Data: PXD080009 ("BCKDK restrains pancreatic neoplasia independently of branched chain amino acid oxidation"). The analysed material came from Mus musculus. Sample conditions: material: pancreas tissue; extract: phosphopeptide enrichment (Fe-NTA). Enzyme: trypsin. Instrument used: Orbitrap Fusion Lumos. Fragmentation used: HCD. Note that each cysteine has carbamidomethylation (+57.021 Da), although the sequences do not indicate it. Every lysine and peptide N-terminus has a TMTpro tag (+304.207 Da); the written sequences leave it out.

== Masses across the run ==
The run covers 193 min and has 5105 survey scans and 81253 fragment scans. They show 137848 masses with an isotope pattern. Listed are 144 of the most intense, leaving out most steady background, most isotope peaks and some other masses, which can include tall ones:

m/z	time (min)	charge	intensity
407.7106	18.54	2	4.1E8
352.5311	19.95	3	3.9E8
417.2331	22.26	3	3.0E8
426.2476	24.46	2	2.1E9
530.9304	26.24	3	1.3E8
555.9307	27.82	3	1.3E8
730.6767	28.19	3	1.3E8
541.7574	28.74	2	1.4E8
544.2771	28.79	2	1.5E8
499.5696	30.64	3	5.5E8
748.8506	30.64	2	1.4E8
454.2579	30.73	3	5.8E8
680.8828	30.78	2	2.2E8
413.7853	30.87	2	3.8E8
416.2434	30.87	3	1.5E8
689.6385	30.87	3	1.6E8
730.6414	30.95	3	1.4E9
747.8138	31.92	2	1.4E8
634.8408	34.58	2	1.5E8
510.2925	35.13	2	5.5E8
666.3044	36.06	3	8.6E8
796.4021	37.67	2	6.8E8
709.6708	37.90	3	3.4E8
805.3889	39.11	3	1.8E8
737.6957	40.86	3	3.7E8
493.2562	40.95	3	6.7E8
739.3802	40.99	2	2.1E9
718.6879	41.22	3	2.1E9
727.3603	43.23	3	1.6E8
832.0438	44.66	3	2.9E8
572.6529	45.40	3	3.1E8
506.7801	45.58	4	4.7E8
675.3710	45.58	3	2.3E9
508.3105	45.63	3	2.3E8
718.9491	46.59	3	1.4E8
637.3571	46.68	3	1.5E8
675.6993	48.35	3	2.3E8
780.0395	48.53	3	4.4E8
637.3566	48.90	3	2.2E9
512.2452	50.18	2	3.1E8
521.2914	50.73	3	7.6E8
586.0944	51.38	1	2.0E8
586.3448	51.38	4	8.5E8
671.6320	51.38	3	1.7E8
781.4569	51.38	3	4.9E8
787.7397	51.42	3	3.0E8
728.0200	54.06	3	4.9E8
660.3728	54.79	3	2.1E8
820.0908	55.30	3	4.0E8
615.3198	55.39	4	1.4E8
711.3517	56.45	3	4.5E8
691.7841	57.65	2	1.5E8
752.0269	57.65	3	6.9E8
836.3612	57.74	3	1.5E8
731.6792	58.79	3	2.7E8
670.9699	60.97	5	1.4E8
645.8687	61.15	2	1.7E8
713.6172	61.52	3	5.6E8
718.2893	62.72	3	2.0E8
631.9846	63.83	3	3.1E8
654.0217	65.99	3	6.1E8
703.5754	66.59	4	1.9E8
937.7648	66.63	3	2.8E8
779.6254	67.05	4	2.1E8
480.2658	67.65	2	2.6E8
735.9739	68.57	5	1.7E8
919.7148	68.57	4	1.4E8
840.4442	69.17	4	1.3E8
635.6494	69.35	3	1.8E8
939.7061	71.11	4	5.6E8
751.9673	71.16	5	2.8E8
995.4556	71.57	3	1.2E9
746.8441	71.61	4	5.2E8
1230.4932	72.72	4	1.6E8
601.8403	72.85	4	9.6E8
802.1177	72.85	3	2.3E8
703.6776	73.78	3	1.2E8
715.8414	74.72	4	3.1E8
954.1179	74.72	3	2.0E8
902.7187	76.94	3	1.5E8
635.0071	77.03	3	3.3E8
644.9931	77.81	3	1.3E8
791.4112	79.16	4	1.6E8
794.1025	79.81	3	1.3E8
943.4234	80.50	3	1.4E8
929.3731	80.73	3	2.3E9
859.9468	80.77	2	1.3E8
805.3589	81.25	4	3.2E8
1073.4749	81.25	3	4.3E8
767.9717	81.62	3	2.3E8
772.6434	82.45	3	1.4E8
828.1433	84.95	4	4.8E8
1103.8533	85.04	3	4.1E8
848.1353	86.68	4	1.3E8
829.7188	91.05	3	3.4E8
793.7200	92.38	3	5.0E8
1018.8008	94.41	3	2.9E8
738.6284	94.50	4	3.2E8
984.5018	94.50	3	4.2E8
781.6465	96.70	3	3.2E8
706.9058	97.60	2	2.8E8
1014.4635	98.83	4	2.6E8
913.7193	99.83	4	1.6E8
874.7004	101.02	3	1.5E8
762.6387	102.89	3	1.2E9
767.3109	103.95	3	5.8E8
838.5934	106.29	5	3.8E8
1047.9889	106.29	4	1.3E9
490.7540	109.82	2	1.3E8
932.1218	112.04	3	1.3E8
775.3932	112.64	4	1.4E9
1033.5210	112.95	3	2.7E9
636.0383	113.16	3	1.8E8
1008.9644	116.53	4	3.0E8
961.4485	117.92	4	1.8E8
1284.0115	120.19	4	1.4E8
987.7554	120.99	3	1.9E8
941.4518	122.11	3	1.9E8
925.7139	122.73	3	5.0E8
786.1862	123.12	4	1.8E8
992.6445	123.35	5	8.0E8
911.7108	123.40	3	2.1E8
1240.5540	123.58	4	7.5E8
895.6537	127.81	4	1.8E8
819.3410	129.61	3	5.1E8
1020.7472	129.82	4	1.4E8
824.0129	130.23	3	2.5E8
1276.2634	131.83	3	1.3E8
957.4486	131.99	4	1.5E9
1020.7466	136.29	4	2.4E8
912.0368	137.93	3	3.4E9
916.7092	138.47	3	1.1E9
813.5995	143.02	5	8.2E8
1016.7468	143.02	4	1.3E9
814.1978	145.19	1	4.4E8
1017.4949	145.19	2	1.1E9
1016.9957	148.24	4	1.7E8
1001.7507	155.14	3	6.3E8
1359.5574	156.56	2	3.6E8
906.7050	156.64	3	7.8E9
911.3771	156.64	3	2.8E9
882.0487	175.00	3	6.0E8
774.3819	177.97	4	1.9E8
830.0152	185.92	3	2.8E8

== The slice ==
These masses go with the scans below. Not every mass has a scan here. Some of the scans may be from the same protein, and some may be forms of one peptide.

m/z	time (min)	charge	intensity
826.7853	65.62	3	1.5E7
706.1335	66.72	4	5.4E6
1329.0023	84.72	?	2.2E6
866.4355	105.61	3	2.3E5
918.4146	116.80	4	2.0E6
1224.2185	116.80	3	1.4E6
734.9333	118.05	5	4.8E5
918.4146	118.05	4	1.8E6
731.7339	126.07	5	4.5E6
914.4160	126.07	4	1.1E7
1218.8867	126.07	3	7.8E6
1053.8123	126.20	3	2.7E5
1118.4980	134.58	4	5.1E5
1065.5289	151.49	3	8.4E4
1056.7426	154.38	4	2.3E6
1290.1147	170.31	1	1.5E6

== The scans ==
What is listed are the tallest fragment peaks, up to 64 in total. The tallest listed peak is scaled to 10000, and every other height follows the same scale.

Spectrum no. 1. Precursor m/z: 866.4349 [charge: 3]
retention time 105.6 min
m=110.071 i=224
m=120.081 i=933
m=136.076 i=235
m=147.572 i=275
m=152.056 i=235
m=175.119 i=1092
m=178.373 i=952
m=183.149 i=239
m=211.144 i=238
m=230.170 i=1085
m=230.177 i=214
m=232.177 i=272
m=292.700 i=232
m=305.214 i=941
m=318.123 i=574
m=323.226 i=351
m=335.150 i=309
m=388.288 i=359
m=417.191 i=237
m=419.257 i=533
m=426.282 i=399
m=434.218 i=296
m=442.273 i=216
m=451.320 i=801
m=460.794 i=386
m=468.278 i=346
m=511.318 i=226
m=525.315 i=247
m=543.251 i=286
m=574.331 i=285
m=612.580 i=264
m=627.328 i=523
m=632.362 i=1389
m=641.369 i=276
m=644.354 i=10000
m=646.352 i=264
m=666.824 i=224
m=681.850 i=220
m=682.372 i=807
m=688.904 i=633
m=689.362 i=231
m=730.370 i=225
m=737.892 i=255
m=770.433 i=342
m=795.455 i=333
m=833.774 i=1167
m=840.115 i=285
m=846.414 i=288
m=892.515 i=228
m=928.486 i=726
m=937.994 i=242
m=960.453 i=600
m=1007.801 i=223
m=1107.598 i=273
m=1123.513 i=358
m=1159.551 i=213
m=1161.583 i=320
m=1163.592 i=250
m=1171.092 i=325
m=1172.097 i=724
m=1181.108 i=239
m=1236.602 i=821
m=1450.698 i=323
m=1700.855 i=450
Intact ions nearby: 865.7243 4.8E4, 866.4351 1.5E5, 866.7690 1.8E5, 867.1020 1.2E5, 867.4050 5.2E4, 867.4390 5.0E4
Assignment: NKS[+79.9663]EVDLYNSDPLVCR (99%)
Protein: Monoglyceride lipase (Mgll, O35678)
Peak identities: {"imm(Y)": 136.08, "y1": 175.12, "internal PL-28": 183.15, "internal PL": 211.14, "tag ion": 305.21, "y2-17": 318.12, "y2": 335.15, "y3-17": 417.19, "b1": 419.26, "b2^2+": 426.28, "y3": 434.22, "b3-98^2+": 460.79, "b4-98^2+": 525.32, "y5-17": 627.33, "b6-98^2+": 632.36, "y5": 644.35, "b7-98^2+": 688.90, "b7^2+": 737.89, "b8-98^2+": 770.43, "precursor-98^3+": 833.77, "y7": 846.41, "b11-98^2+": 928.49, "y8": 960.45, "y9": 1123.51, "y10": 1236.60, "y12": 1450.70}

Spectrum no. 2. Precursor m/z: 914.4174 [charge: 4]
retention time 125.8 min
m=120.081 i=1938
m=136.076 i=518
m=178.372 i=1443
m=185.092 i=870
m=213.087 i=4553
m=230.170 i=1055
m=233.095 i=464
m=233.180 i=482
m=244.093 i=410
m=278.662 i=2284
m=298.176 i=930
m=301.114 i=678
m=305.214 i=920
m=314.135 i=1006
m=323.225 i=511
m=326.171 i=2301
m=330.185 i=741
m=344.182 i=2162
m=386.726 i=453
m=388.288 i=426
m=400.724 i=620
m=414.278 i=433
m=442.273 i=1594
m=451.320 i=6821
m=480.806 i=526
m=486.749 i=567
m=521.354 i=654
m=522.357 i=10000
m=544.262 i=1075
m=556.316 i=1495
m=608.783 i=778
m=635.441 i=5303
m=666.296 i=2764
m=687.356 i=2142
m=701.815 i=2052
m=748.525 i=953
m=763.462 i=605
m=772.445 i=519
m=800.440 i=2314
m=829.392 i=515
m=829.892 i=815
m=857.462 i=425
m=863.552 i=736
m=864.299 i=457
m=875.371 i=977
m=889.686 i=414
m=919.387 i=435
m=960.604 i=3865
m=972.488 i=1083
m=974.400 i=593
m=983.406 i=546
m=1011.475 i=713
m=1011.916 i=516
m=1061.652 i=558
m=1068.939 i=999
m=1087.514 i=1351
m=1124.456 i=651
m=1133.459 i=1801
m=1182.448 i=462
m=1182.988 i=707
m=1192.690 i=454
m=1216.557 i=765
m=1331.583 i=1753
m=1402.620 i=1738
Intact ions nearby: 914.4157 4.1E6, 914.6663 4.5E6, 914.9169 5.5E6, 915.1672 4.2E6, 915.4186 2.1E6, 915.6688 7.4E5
Assignment: HNMIGDDEDAYS[+79.9663]DSEGNEVMTPDILAK (85%); else HNMIGDDEDAYSDS[+79.9663]EGNEVMTPDILAK (10%)
Positional isomers that this scan does not fully resolve.
Protein: Protein phosphatase inhibitor 2 (Ppp1r2, Q9DCL8)
Peak identities for the first candidate: {"imm(Y)": 136.08, "internal PD-28": 185.09, "internal PD": 213.09, "internal MT": 233.10, "internal NE": 244.09, "b2^2+": 278.66, "internal EGN": 301.11, "tag ion": 305.21, "internal TPD": 314.14, "internal PDI": 326.17, "b3^2+": 344.18, "b4^2+": 400.72, "a1": 414.28, "b1": 442.27, "y1": 451.32, "y6^2+": 480.81, "b6^2+": 486.75, "y2": 522.36, "b7^2+": 544.26, "b2": 556.32, "b8^2+": 608.78, "y3": 635.44, "b9^2+": 666.30, "b3": 687.36, "b10^2+": 701.82, "y4": 748.53, "a4": 772.45, "b4": 800.44, "b5": 857.46, "y5": 863.55, "b13-98^2+": 875.37, "y6": 960.60, "b6": 972.49, "b15-98^2+": 983.41, "b16-98^2+": 1011.92, "y7": 1061.65, "b17-98^2+": 1068.94, "b7": 1087.51, "b18-98^2+": 1133.46, "b18^2+": 1182.45, "b19-98^2+": 1182.99, "y8": 1192.69, "b8": 1216.56, "b9": 1331.58, "b10": 1402.62}

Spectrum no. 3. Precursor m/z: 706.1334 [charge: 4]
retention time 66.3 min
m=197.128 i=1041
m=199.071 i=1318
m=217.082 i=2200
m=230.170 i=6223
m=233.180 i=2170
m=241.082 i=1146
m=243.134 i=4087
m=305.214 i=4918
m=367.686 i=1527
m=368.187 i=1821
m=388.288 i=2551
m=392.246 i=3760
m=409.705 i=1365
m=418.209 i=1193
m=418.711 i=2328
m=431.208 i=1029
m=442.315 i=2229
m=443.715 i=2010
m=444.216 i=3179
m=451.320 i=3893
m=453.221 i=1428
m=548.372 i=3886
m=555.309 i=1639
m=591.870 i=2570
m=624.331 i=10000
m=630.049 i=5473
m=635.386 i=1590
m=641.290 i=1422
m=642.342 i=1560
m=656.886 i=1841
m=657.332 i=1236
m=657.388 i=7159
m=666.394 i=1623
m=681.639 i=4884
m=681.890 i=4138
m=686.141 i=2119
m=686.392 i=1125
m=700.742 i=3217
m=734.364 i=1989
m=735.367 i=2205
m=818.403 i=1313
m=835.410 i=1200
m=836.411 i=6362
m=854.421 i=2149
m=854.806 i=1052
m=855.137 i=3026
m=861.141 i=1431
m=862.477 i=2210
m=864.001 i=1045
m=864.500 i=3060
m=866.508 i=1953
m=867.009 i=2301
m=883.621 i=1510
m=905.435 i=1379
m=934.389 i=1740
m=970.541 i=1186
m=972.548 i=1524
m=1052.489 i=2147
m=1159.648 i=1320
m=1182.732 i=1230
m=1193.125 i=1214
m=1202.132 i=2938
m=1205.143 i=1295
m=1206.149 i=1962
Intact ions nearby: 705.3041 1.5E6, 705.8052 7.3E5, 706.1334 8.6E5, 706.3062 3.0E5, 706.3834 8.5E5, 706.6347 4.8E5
Assignment: SYS[+79.9663]PDGKESPSDKK (55%); else SYSPDGKES[+79.9663]PSDKK (45%)
Positional isomers that this scan does not fully resolve.
Protein: Matrin-3 (Matr3, Q8K310)
Peak identities for the first candidate: {"tag ion": 305.21, "b1": 392.25, "y2^2+": 442.32, "y1": 451.32, "b2": 555.31, "y5^2+": 591.87, "b3-98": 624.33, "y9^3+": 630.05, "y6^2+": 635.39, "precursor-98^4+": 681.64, "precursor-98^4+ isotope": 681.89, "y11^3+": 700.74, "b5-98": 836.41, "y2": 883.62, "b5": 934.39, "y5": 1182.73}

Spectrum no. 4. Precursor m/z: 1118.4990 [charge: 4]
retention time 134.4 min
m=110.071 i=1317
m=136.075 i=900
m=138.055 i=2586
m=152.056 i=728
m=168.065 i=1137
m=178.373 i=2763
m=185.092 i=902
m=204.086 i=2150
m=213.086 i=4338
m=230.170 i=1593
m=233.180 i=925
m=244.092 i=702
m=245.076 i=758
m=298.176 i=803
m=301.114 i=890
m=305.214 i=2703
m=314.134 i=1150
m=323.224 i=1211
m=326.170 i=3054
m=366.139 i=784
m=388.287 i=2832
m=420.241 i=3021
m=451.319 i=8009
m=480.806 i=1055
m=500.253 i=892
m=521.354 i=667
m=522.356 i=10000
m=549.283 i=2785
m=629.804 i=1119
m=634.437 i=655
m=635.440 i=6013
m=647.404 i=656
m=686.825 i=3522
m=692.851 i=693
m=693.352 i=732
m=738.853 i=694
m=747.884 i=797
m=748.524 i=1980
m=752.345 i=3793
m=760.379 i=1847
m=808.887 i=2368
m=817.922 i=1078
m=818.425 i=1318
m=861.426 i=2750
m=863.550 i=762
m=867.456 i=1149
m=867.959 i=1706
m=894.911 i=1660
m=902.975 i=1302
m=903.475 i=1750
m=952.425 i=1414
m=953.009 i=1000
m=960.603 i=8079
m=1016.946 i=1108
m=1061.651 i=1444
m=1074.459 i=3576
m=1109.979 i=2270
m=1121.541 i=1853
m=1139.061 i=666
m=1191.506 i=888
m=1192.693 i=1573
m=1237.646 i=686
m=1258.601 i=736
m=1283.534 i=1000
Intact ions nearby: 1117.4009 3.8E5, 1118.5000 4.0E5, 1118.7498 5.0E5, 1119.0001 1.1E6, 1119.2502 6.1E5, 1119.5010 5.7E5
Against scan 2, the neutral mass is about 816.33 Da heavier. The peaks in common include that scan's y2, y3, y4, y5, y6, y6^2+, y7 and y8. Moved by the same mass, divided by the ion's charge: that scan's b1 to 1258.60 (b8 here), b2^2+ to 686.83 (b9^2+ here), b3^2+ to 752.35 (b10^2+ here), b4^2+ to 808.89 (b11^2+ here), b6^2+ to 894.91 (b13^2+ here).
Assignment: DEPNTPYHNMIGDDEDAYS[+79.9663]DSEGNEVMTPDILAK (55%); else DEPNTPYHNMIGDDEDAYSDS[+79.9663]EGNEVMTPDILAK (30%); else DEPNTPYHNMIGDDEDAY[+79.9663]SDSEGNEVMTPDILAK (15%)
Positional isomers that this scan does not fully resolve.
Protein: Protein phosphatase inhibitor 2 (Ppp1r2, Q9DCL8)
Peak identities for the first candidate: {"imm(H)": 110.07, "imm(Y)": 136.08, "internal PD-28": 185.09, "internal PD": 213.09, "internal NE": 244.09, "internal DE": 245.08, "internal EGN": 301.11, "tag ion": 305.21, "internal TPD": 314.13, "internal PDI": 326.17, "b1": 420.24, "y1": 451.32, "y6^2+": 480.81, "y2": 522.36, "b2": 549.28, "b8^2+": 629.80, "y3": 635.44, "b9^2+": 686.83, "y4": 748.52, "b10^2+": 752.35, "b4": 760.38, "b11^2+": 808.89, "b5": 861.43, "y5": 863.55, "b13^2+": 894.91, "b14^2+": 952.43, "y6": 960.60, "b15^2+": 1016.95, "y7": 1061.65, "b16^2+": 1074.46, "b17^2+": 1109.98, "b7": 1121.54, "b18^2+": 1191.51, "y8": 1192.69, "b8": 1258.60, "b20-98^2+": 1283.53}

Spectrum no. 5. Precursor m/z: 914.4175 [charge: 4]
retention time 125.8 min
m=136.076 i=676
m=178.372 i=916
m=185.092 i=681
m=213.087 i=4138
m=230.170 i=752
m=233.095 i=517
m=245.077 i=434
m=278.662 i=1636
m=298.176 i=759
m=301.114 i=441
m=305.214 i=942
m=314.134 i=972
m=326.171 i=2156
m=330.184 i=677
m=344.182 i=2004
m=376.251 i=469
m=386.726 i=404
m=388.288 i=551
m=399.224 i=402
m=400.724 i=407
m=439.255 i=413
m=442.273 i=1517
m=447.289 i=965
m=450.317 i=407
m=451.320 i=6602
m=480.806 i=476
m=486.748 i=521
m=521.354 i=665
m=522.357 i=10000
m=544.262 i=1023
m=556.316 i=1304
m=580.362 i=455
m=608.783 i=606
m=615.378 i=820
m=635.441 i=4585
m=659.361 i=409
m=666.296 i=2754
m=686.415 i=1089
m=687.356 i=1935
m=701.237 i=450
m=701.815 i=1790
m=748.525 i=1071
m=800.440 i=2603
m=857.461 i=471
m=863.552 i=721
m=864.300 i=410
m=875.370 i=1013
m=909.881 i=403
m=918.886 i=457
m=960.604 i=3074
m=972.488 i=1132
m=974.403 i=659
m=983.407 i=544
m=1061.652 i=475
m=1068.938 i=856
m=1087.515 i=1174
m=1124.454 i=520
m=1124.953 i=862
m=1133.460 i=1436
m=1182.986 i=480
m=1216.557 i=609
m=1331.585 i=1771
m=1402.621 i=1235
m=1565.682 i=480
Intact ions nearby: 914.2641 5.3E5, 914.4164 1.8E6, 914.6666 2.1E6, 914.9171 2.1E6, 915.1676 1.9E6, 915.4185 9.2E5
Same precursor as scan 2 and at about the same time. Shared peaks include scan 2's y1, y2, y3, y4, y5, y6, y6^2+ and y7.
Assignment: HNMIGDDEDAYS[+79.9663]DSEGNEVMTPDILAK (85%); else HNMIGDDEDAYSDS[+79.9663]EGNEVMTPDILAK (15%)
Positional isomers that this scan does not fully resolve.
Protein: Protein phosphatase inhibitor 2 (Ppp1r2, Q9DCL8)
Peak identities for the first candidate: {"imm(Y)": 136.08, "internal PD-28": 185.09, "internal PD": 213.09, "internal MT": 233.10, "internal DE": 245.08, "b2^2+": 278.66, "internal EGN": 301.11, "tag ion": 305.21, "internal TPD": 314.13, "internal PDI": 326.17, "b3^2+": 344.18, "b4^2+": 400.72, "internal PDIL": 439.26, "b1": 442.27, "y1": 451.32, "y6^2+": 480.81, "b6^2+": 486.75, "y2": 522.36, "b7^2+": 544.26, "b2": 556.32, "b8^2+": 608.78, "y3": 635.44, "a3": 659.36, "b9^2+": 666.30, "b3": 687.36, "b10^2+": 701.82, "y4": 748.53, "b4": 800.44, "b5": 857.46, "y5": 863.55, "b13-98^2+": 875.37, "b14-98^2+": 918.89, "y6": 960.60, "b6": 972.49, "b15-98^2+": 983.41, "y7": 1061.65, "b17-98^2+": 1068.94, "b7": 1087.52, "b18-98^2+": 1133.46, "b19-98^2+": 1182.99, "b8": 1216.56, "b9": 1331.59, "b10": 1402.62, "b11": 1565.68}

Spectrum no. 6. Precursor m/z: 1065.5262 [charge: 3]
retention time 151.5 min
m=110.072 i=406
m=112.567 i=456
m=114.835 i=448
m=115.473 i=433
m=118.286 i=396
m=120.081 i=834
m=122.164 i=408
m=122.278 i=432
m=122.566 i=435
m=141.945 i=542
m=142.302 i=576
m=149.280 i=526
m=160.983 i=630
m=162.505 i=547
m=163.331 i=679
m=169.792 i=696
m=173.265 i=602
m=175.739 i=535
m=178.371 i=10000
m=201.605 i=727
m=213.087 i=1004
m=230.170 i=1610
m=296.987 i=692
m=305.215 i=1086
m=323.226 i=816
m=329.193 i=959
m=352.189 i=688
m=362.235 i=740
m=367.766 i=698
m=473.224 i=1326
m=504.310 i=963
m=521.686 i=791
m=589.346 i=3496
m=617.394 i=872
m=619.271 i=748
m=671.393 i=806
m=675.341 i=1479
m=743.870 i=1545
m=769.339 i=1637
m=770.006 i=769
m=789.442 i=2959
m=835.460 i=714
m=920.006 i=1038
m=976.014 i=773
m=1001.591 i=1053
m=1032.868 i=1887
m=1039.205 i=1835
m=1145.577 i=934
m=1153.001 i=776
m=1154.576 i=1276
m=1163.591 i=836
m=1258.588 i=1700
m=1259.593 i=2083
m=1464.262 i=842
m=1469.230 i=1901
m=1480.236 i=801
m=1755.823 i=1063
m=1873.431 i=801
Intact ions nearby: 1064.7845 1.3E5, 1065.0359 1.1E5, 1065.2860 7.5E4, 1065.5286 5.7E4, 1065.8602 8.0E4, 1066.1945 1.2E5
Assignment: GAALGDLVPSRPPSFS[+79.9663]PCPAEDLFPGR (80%); else GAALGDLVPSRPPS[+79.9663]FSPCPAEDLFPGR (10%)
Positional isomers that this scan does not fully resolve.
Protein: Leucine-rich repeat and calponin homology domain-containing protein 4 (Lrch4, Q921G6)
Peak identities for the first candidate: {"imm(F)": 120.08, "tag ion": 305.22, "y3": 329.19, "b1": 362.24, "b3": 504.31, "y5": 589.35, "b4": 617.39, "b11^2+": 671.39, "b6": 789.44, "b16-98^2+": 920.01, "b8": 1001.59, "precursor-98^3+": 1032.87, "y21-98^2+": 1154.58, "y11": 1258.59, "y11 isotope": 1259.59, "y16-98": 1755.82}

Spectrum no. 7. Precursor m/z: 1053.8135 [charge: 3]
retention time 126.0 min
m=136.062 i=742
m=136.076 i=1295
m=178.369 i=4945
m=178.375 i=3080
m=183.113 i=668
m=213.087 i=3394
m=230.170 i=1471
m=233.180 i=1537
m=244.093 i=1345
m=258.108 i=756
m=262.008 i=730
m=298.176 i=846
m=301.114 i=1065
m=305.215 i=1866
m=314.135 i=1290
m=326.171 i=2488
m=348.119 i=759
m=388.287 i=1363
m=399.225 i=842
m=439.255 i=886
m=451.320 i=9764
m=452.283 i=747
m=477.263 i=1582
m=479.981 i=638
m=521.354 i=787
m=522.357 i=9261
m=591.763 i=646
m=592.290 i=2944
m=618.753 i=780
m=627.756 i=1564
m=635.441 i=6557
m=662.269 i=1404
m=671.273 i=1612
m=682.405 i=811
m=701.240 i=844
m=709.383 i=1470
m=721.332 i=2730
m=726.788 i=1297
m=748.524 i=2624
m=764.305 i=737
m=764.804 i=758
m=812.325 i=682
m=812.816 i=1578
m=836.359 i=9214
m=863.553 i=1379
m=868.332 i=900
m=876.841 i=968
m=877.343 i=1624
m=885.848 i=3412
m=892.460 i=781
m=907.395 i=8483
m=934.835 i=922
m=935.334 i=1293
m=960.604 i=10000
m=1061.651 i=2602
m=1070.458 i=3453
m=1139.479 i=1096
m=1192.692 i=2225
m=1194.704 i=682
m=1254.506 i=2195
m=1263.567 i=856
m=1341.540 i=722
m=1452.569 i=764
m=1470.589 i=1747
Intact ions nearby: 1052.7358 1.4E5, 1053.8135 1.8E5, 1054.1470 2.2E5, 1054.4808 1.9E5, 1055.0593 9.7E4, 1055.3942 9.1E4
Against scan 2, this peptide measures about 495.22 Da lighter. Recurring here: that scan's y1, y2, y3, y4, y5, y6, y7 and y8. Moved by the same mass: that scan's b6 to 477.26 (b2 here), b7 to 592.29 (b3 here), b8 to 721.33 (b4 here), b9 to 836.36 (b5 here), b10 to 907.40 (b6 here).
Assignment: GDDEDAYS[+79.9663]DSEGNEVMTPDILAK (90%); else GDDEDAYSDS[+79.9663]EGNEVMTPDILAK (5%)
Positional isomers that this scan does not fully resolve.
Protein: Protein phosphatase inhibitor 2 (Ppp1r2, Q9DCL8)
Peak identities for the first candidate: {"imm(Y)": 136.08, "internal PD": 213.09, "internal NE": 244.09, "internal EGN": 301.11, "tag ion": 305.22, "internal TPD": 314.14, "internal PDI": 326.17, "internal PDIL": 439.26, "y1": 451.32, "b2": 477.26, "y2": 522.36, "b3": 592.29, "y3": 635.44, "b4": 721.33, "y4": 748.52, "b5": 836.36, "y5": 863.55, "b6": 907.40, "y6": 960.60, "y7": 1061.65, "b7": 1070.46, "b8-98": 1139.48, "y8": 1192.69, "b9-98": 1254.51, "b10-98": 1341.54, "b11-98": 1470.59}

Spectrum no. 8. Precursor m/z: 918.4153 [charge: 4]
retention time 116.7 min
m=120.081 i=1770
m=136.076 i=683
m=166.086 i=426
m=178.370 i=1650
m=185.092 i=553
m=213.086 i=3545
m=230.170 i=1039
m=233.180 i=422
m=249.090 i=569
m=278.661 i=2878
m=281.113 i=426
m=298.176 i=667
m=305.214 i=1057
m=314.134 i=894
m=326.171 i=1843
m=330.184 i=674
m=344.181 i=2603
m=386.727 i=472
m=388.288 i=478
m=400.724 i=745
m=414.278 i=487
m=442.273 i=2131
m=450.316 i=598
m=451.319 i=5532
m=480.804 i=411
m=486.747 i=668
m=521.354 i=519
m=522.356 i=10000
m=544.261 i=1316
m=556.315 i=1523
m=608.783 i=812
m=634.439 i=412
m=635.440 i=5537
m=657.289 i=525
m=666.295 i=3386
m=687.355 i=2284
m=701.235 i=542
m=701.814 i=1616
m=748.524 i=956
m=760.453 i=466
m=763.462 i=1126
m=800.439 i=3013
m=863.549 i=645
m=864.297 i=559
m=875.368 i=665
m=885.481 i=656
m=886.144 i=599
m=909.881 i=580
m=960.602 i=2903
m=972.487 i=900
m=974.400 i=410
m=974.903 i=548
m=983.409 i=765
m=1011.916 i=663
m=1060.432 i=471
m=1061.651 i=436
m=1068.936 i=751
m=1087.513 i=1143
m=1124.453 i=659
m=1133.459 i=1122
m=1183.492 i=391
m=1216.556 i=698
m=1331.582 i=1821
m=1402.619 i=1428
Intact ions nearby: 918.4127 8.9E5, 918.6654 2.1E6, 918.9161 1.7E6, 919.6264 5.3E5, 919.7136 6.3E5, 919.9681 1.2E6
Compared with scan 5, this peptide measures about 15.99 Da heavier. Recurring here: scan 5's y1, y2, y3, y4, y5, y6, y6^2+ and y7.
Assignment: HNMIGDDEDAYS[+79.9663]DSEGNEVM[+15.9949]TPDILAK (85%); else HNMIGDDEDAYSDS[+79.9663]EGNEVM[+15.9949]TPDILAK (10%)
Positional isomers that this scan does not fully resolve.
Protein: Protein phosphatase inhibitor 2 (Ppp1r2, Q9DCL8)
Peak identities for the first candidate: {"imm(Y)": 136.08, "internal PD-28": 185.09, "internal PD": 213.09, "internal M[+15.9949]T": 249.09, "b2^2+": 278.66, "tag ion": 305.21, "internal TPD": 314.13, "internal PDI": 326.17, "b3^2+": 344.18, "b4^2+": 400.72, "a1": 414.28, "b1": 442.27, "y1": 451.32, "y6^2+": 480.80, "b6^2+": 486.75, "y2": 522.36, "b7^2+": 544.26, "b2": 556.32, "b8^2+": 608.78, "y3": 635.44, "b9-18^2+": 657.29, "b9^2+": 666.30, "b3": 687.36, "b10^2+": 701.81, "y4": 748.52, "b4": 800.44, "y5": 863.55, "b13-98^2+": 875.37, "y6": 960.60, "b6": 972.49, "b15-98^2+": 983.41, "b16-98^2+": 1011.92, "y7": 1061.65, "b17-98^2+": 1068.94, "b7": 1087.51, "b18-98^2+": 1133.46, "b8": 1216.56, "b9": 1331.58, "b10": 1402.62}

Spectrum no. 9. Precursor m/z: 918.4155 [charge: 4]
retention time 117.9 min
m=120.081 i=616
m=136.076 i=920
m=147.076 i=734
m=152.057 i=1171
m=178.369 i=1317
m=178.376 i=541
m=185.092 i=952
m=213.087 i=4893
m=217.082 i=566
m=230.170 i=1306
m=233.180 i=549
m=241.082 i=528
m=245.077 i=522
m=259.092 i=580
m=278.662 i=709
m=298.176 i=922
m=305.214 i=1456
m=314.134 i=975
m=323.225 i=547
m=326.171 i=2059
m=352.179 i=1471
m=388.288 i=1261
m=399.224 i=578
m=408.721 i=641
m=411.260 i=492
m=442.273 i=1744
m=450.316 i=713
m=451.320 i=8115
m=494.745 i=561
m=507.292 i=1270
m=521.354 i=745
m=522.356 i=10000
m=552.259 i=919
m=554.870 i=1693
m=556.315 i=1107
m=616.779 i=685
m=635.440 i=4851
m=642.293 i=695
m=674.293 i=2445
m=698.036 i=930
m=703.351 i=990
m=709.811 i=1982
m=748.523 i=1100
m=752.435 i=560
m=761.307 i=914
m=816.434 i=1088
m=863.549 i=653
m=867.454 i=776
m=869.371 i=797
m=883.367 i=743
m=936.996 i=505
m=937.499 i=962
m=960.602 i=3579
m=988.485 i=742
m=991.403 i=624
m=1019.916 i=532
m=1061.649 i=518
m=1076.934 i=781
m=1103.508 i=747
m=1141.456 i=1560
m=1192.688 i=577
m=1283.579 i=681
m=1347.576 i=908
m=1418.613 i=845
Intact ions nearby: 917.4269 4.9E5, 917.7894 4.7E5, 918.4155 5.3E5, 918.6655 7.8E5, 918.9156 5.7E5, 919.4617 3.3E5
Same precursor as scan 8. A modification may sit on another residue here, which would move the fragments between the two sites. Shared peaks include that scan's b2^2+, y1, y2, y3, y4, y5, y6 and y7.
Assignment: HNM[+15.9949]IGDDEDAYS[+79.9663]DSEGNEVMTPDILAK (90%); else HNM[+15.9949]IGDDEDAYSDS[+79.9663]EGNEVMTPDILAK (10%)
Positional isomers that this scan does not fully resolve.
Protein: Protein phosphatase inhibitor 2 (Ppp1r2, Q9DCL8)
Peak identities for the first candidate: {"imm(Y)": 136.08, "internal PD-28": 185.09, "internal PD": 213.09, "internal SE": 217.08, "internal DE": 245.08, "b2^2+": 278.66, "tag ion": 305.21, "internal TPD": 314.13, "internal PDI": 326.17, "b3^2+": 352.18, "b4^2+": 408.72, "b1": 442.27, "y1": 451.32, "b6^2+": 494.75, "y2": 522.36, "b7^2+": 552.26, "b2": 556.32, "b8^2+": 616.78, "y3": 635.44, "b9^2+": 674.29, "b3": 703.35, "b10^2+": 709.81, "y4": 748.52, "b4-64": 752.44, "b4": 816.43, "y5": 863.55, "b13-98^2+": 883.37, "y6": 960.60, "b6": 988.49, "b15-98^2+": 991.40, "b16-98^2+": 1019.92, "y7": 1061.65, "b17-98^2+": 1076.93, "b7": 1103.51, "b18-98^2+": 1141.46, "y8": 1192.69, "b9-64": 1283.58, "b9": 1347.58, "b10": 1418.61}

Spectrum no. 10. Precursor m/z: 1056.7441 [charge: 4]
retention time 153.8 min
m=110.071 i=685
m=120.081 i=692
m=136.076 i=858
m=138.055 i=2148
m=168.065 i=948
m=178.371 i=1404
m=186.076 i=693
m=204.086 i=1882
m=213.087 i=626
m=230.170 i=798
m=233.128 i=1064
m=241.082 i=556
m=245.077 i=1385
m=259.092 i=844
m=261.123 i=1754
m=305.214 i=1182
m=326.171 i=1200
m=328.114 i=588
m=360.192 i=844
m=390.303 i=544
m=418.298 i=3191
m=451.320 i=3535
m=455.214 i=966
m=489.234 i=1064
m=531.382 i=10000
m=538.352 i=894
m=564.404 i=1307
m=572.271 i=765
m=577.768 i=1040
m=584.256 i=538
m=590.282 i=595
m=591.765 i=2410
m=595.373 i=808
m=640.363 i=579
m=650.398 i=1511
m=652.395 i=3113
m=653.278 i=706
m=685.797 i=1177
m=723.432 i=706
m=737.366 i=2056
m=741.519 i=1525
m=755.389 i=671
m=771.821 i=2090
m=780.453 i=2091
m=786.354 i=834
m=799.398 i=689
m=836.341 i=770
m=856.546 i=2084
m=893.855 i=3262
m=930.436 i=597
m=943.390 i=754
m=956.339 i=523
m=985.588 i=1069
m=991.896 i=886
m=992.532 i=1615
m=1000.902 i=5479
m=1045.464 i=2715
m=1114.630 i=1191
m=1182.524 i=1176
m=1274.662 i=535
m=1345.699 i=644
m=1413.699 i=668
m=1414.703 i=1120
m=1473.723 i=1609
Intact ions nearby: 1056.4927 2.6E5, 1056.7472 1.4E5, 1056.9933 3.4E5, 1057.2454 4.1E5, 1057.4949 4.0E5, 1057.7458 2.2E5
Assignment: LIPLDEECAMDETPYVETLEPGGSGGS[+79.9663]PDGAGGSK (70%); else LIPLDEECAMDETPYVETLEPGGS[+79.9663]GGSPDGAGGSK (20%)
Positional isomers that this scan does not fully resolve.
Protein: Serine/threonine-protein phosphatase 1 regulatory subunit 10 (Ppp1r10, Q80W00)
Peak identities for the first candidate: {"imm(Y)": 136.08, "internal PD": 213.09, "internal PY-28": 233.13, "internal EE-18": 241.08, "internal DE": 245.08, "internal EE": 259.09, "internal PY": 261.12, "tag ion": 305.21, "internal PLD": 326.17, "internal PYV": 360.19, "a1": 390.30, "b1": 418.30, "y1": 451.32, "internal PLDE": 455.21, "internal PYVE": 489.23, "b2": 531.38, "y2": 538.35, "internal PLDEE": 584.26, "internal PYVET": 590.28, "y3": 595.37, "y4": 652.40, "y5": 723.43, "y15-98^2+": 737.37, "b4": 741.52, "y6": 780.45, "y15^2+": 786.35, "b5": 856.55, "b6": 985.59, "y8": 992.53, "b7": 1114.63, "b8": 1274.66, "b9": 1345.70, "y15-98": 1473.72}

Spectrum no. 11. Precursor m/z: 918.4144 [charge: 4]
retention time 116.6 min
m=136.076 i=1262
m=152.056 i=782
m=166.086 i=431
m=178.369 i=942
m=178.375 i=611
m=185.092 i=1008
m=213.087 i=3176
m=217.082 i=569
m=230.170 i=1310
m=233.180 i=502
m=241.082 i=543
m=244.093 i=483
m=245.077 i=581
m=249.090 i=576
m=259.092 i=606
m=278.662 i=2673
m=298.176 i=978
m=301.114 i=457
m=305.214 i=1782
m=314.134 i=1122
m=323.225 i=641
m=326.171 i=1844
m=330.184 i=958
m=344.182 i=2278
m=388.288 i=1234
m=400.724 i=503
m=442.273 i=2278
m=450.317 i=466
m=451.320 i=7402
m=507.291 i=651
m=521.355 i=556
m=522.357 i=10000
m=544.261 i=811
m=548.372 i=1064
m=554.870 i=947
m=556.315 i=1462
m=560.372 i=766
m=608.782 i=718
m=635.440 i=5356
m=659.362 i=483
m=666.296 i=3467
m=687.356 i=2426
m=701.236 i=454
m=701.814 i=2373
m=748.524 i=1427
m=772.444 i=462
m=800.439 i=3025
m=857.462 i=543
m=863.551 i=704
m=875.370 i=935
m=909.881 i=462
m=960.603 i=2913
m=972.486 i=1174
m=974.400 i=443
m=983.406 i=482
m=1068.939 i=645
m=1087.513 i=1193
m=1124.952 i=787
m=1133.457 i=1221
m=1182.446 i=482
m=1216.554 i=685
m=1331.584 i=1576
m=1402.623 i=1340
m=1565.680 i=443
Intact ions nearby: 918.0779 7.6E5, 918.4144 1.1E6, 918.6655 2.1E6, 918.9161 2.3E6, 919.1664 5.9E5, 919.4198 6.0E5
Same precursor as scan 8 and at about the same time. Recurring here: scan 8's b10, b10^2+, y1, y2, y3, y4, y5 and y6.
Assignment: HNMIGDDEDAYS[+79.9663]DSEGNEVM[+15.9949]TPDILAK (85%); else HNMIGDDEDAYSDS[+79.9663]EGNEVM[+15.9949]TPDILAK (10%)
Positional isomers that this scan does not fully resolve.
Protein: Protein phosphatase inhibitor 2 (Ppp1r2, Q9DCL8)
Peak identities for the first candidate: {"imm(Y)": 136.08, "internal PD-28": 185.09, "internal PD": 213.09, "internal SE": 217.08, "internal NE": 244.09, "internal DE": 245.08, "internal M[+15.9949]T": 249.09, "b2^2+": 278.66, "internal EGN": 301.11, "tag ion": 305.21, "internal TPD": 314.13, "internal PDI": 326.17, "b3^2+": 344.18, "b4^2+": 400.72, "b1": 442.27, "y1": 451.32, "y2": 522.36, "b7^2+": 544.26, "b2": 556.32, "b8^2+": 608.78, "y3": 635.44, "a3": 659.36, "b9^2+": 666.30, "b3": 687.36, "b10^2+": 701.81, "y4": 748.52, "a4": 772.44, "b4": 800.44, "b5": 857.46, "y5": 863.55, "b13-98^2+": 875.37, "y6": 960.60, "b6": 972.49, "b15-98^2+": 983.41, "b17-98^2+": 1068.94, "b7": 1087.51, "b18-98^2+": 1133.46, "b18^2+": 1182.45, "b8": 1216.55, "b9": 1331.58, "b10": 1402.62, "b11": 1565.68}

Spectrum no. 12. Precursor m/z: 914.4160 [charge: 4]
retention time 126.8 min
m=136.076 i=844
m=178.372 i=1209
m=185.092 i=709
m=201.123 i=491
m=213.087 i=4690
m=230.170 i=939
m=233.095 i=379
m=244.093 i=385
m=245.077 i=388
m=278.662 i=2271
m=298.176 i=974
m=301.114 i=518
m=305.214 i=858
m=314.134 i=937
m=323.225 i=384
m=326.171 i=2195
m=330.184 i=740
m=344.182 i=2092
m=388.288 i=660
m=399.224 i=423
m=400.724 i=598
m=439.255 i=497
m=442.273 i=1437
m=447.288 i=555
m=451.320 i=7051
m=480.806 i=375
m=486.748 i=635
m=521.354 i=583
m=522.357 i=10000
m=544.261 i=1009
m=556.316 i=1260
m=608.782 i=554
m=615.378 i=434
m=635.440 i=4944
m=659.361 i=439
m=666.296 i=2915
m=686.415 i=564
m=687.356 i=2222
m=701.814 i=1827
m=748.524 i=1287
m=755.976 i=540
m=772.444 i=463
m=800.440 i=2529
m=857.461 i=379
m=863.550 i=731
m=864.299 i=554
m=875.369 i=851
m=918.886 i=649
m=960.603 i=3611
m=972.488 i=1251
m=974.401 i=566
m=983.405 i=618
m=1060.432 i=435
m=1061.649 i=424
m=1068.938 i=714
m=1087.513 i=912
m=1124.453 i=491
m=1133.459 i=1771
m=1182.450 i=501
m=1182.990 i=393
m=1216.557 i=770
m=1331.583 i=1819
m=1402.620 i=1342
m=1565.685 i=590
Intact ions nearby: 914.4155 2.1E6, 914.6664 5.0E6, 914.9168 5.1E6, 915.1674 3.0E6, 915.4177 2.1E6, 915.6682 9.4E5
Same precursor as scan 2. Shared peaks include that scan's y1, y2, y3, y4, y5, y6, y6^2+ and y7.
Assignment: HNMIGDDEDAYS[+79.9663]DSEGNEVMTPDILAK (90%); else HNMIGDDEDAYSDS[+79.9663]EGNEVMTPDILAK (10%)
Positional isomers that this scan does not fully resolve.
Protein: Protein phosphatase inhibitor 2 (Ppp1r2, Q9DCL8)
Peak identities for the first candidate: {"imm(Y)": 136.08, "internal PD-28": 185.09, "internal PD": 213.09, "internal MT": 233.10, "internal NE": 244.09, "internal DE": 245.08, "b2^2+": 278.66, "internal EGN": 301.11, "tag ion": 305.21, "internal TPD": 314.13, "internal PDI": 326.17, "b3^2+": 344.18, "b4^2+": 400.72, "internal PDIL": 439.26, "b1": 442.27, "y1": 451.32, "y6^2+": 480.81, "b6^2+": 486.75, "y2": 522.36, "b7^2+": 544.26, "b2": 556.32, "b8^2+": 608.78, "y3": 635.44, "a3": 659.36, "b9^2+": 666.30, "b3": 687.36, "b10^2+": 701.81, "y4": 748.52, "a4": 772.44, "b4": 800.44, "b5": 857.46, "y5": 863.55, "b13-98^2+": 875.37, "b14-98^2+": 918.89, "y6": 960.60, "b6": 972.49, "b15-98^2+": 983.41, "y7": 1061.65, "b17-98^2+": 1068.94, "b7": 1087.51, "b18-98^2+": 1133.46, "b18^2+": 1182.45, "b19-98^2+": 1182.99, "b8": 1216.56, "b9": 1331.58, "b10": 1402.62, "b11": 1565.69}

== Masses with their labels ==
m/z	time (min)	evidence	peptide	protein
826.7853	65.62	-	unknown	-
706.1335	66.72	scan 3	SYS[+79.9663]PDGKESPSDKK (site uncertain)	Matr3
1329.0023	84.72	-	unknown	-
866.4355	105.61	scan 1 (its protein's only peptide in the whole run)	NKS[+79.9663]EVDLYNSDPLVCR	Mgll (rests on one peptide)
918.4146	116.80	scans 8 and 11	HNMIGDDEDAYS[+79.9663]DSEGNEVM[+15.9949]TPDILAK (site uncertain)	Ppp1r2
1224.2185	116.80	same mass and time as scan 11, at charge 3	HNMIGDDEDAYS[+79.9663]DSEGNEVM[+15.9949]TPDILAK (site uncertain)	Ppp1r2
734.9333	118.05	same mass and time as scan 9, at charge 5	HNM[+15.9949]IGDDEDAYS[+79.9663]DSEGNEVMTPDILAK (site uncertain)	Ppp1r2
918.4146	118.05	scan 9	HNM[+15.9949]IGDDEDAYS[+79.9663]DSEGNEVMTPDILAK (site uncertain)	Ppp1r2
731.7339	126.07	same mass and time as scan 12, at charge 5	HNMIGDDEDAYS[+79.9663]DSEGNEVMTPDILAK (site uncertain)	Ppp1r2
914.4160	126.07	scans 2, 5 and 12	HNMIGDDEDAYS[+79.9663]DSEGNEVMTPDILAK (site uncertain)	Ppp1r2
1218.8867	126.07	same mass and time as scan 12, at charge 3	HNMIGDDEDAYS[+79.9663]DSEGNEVMTPDILAK (site uncertain)	Ppp1r2
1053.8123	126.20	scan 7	GDDEDAYS[+79.9663]DSEGNEVMTPDILAK (site uncertain)	Ppp1r2
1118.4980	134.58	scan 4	DEPNTPYHNMIGDDEDAYS[+79.9663]DSEGNEVMTPDILAK (site uncertain)	Ppp1r2
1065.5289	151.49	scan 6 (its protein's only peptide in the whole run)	GAALGDLVPSRPPSFS[+79.9663]PCPAEDLFPGR (site uncertain)	Lrch4 (rests on one peptide)
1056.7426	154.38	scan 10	LIPLDEECAMDETPYVETLEPGGSGGS[+79.9663]PDGAGGSK (site uncertain)	Ppp1r10
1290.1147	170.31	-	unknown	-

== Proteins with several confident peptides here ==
- Scans 2, 4, 5, 7, 8, 9, 11 and 12: 3 peptides of Protein phosphatase inhibitor 2 (Ppp1r2, Q9DCL8). These scans cover residues 70-103 of its 206 residues.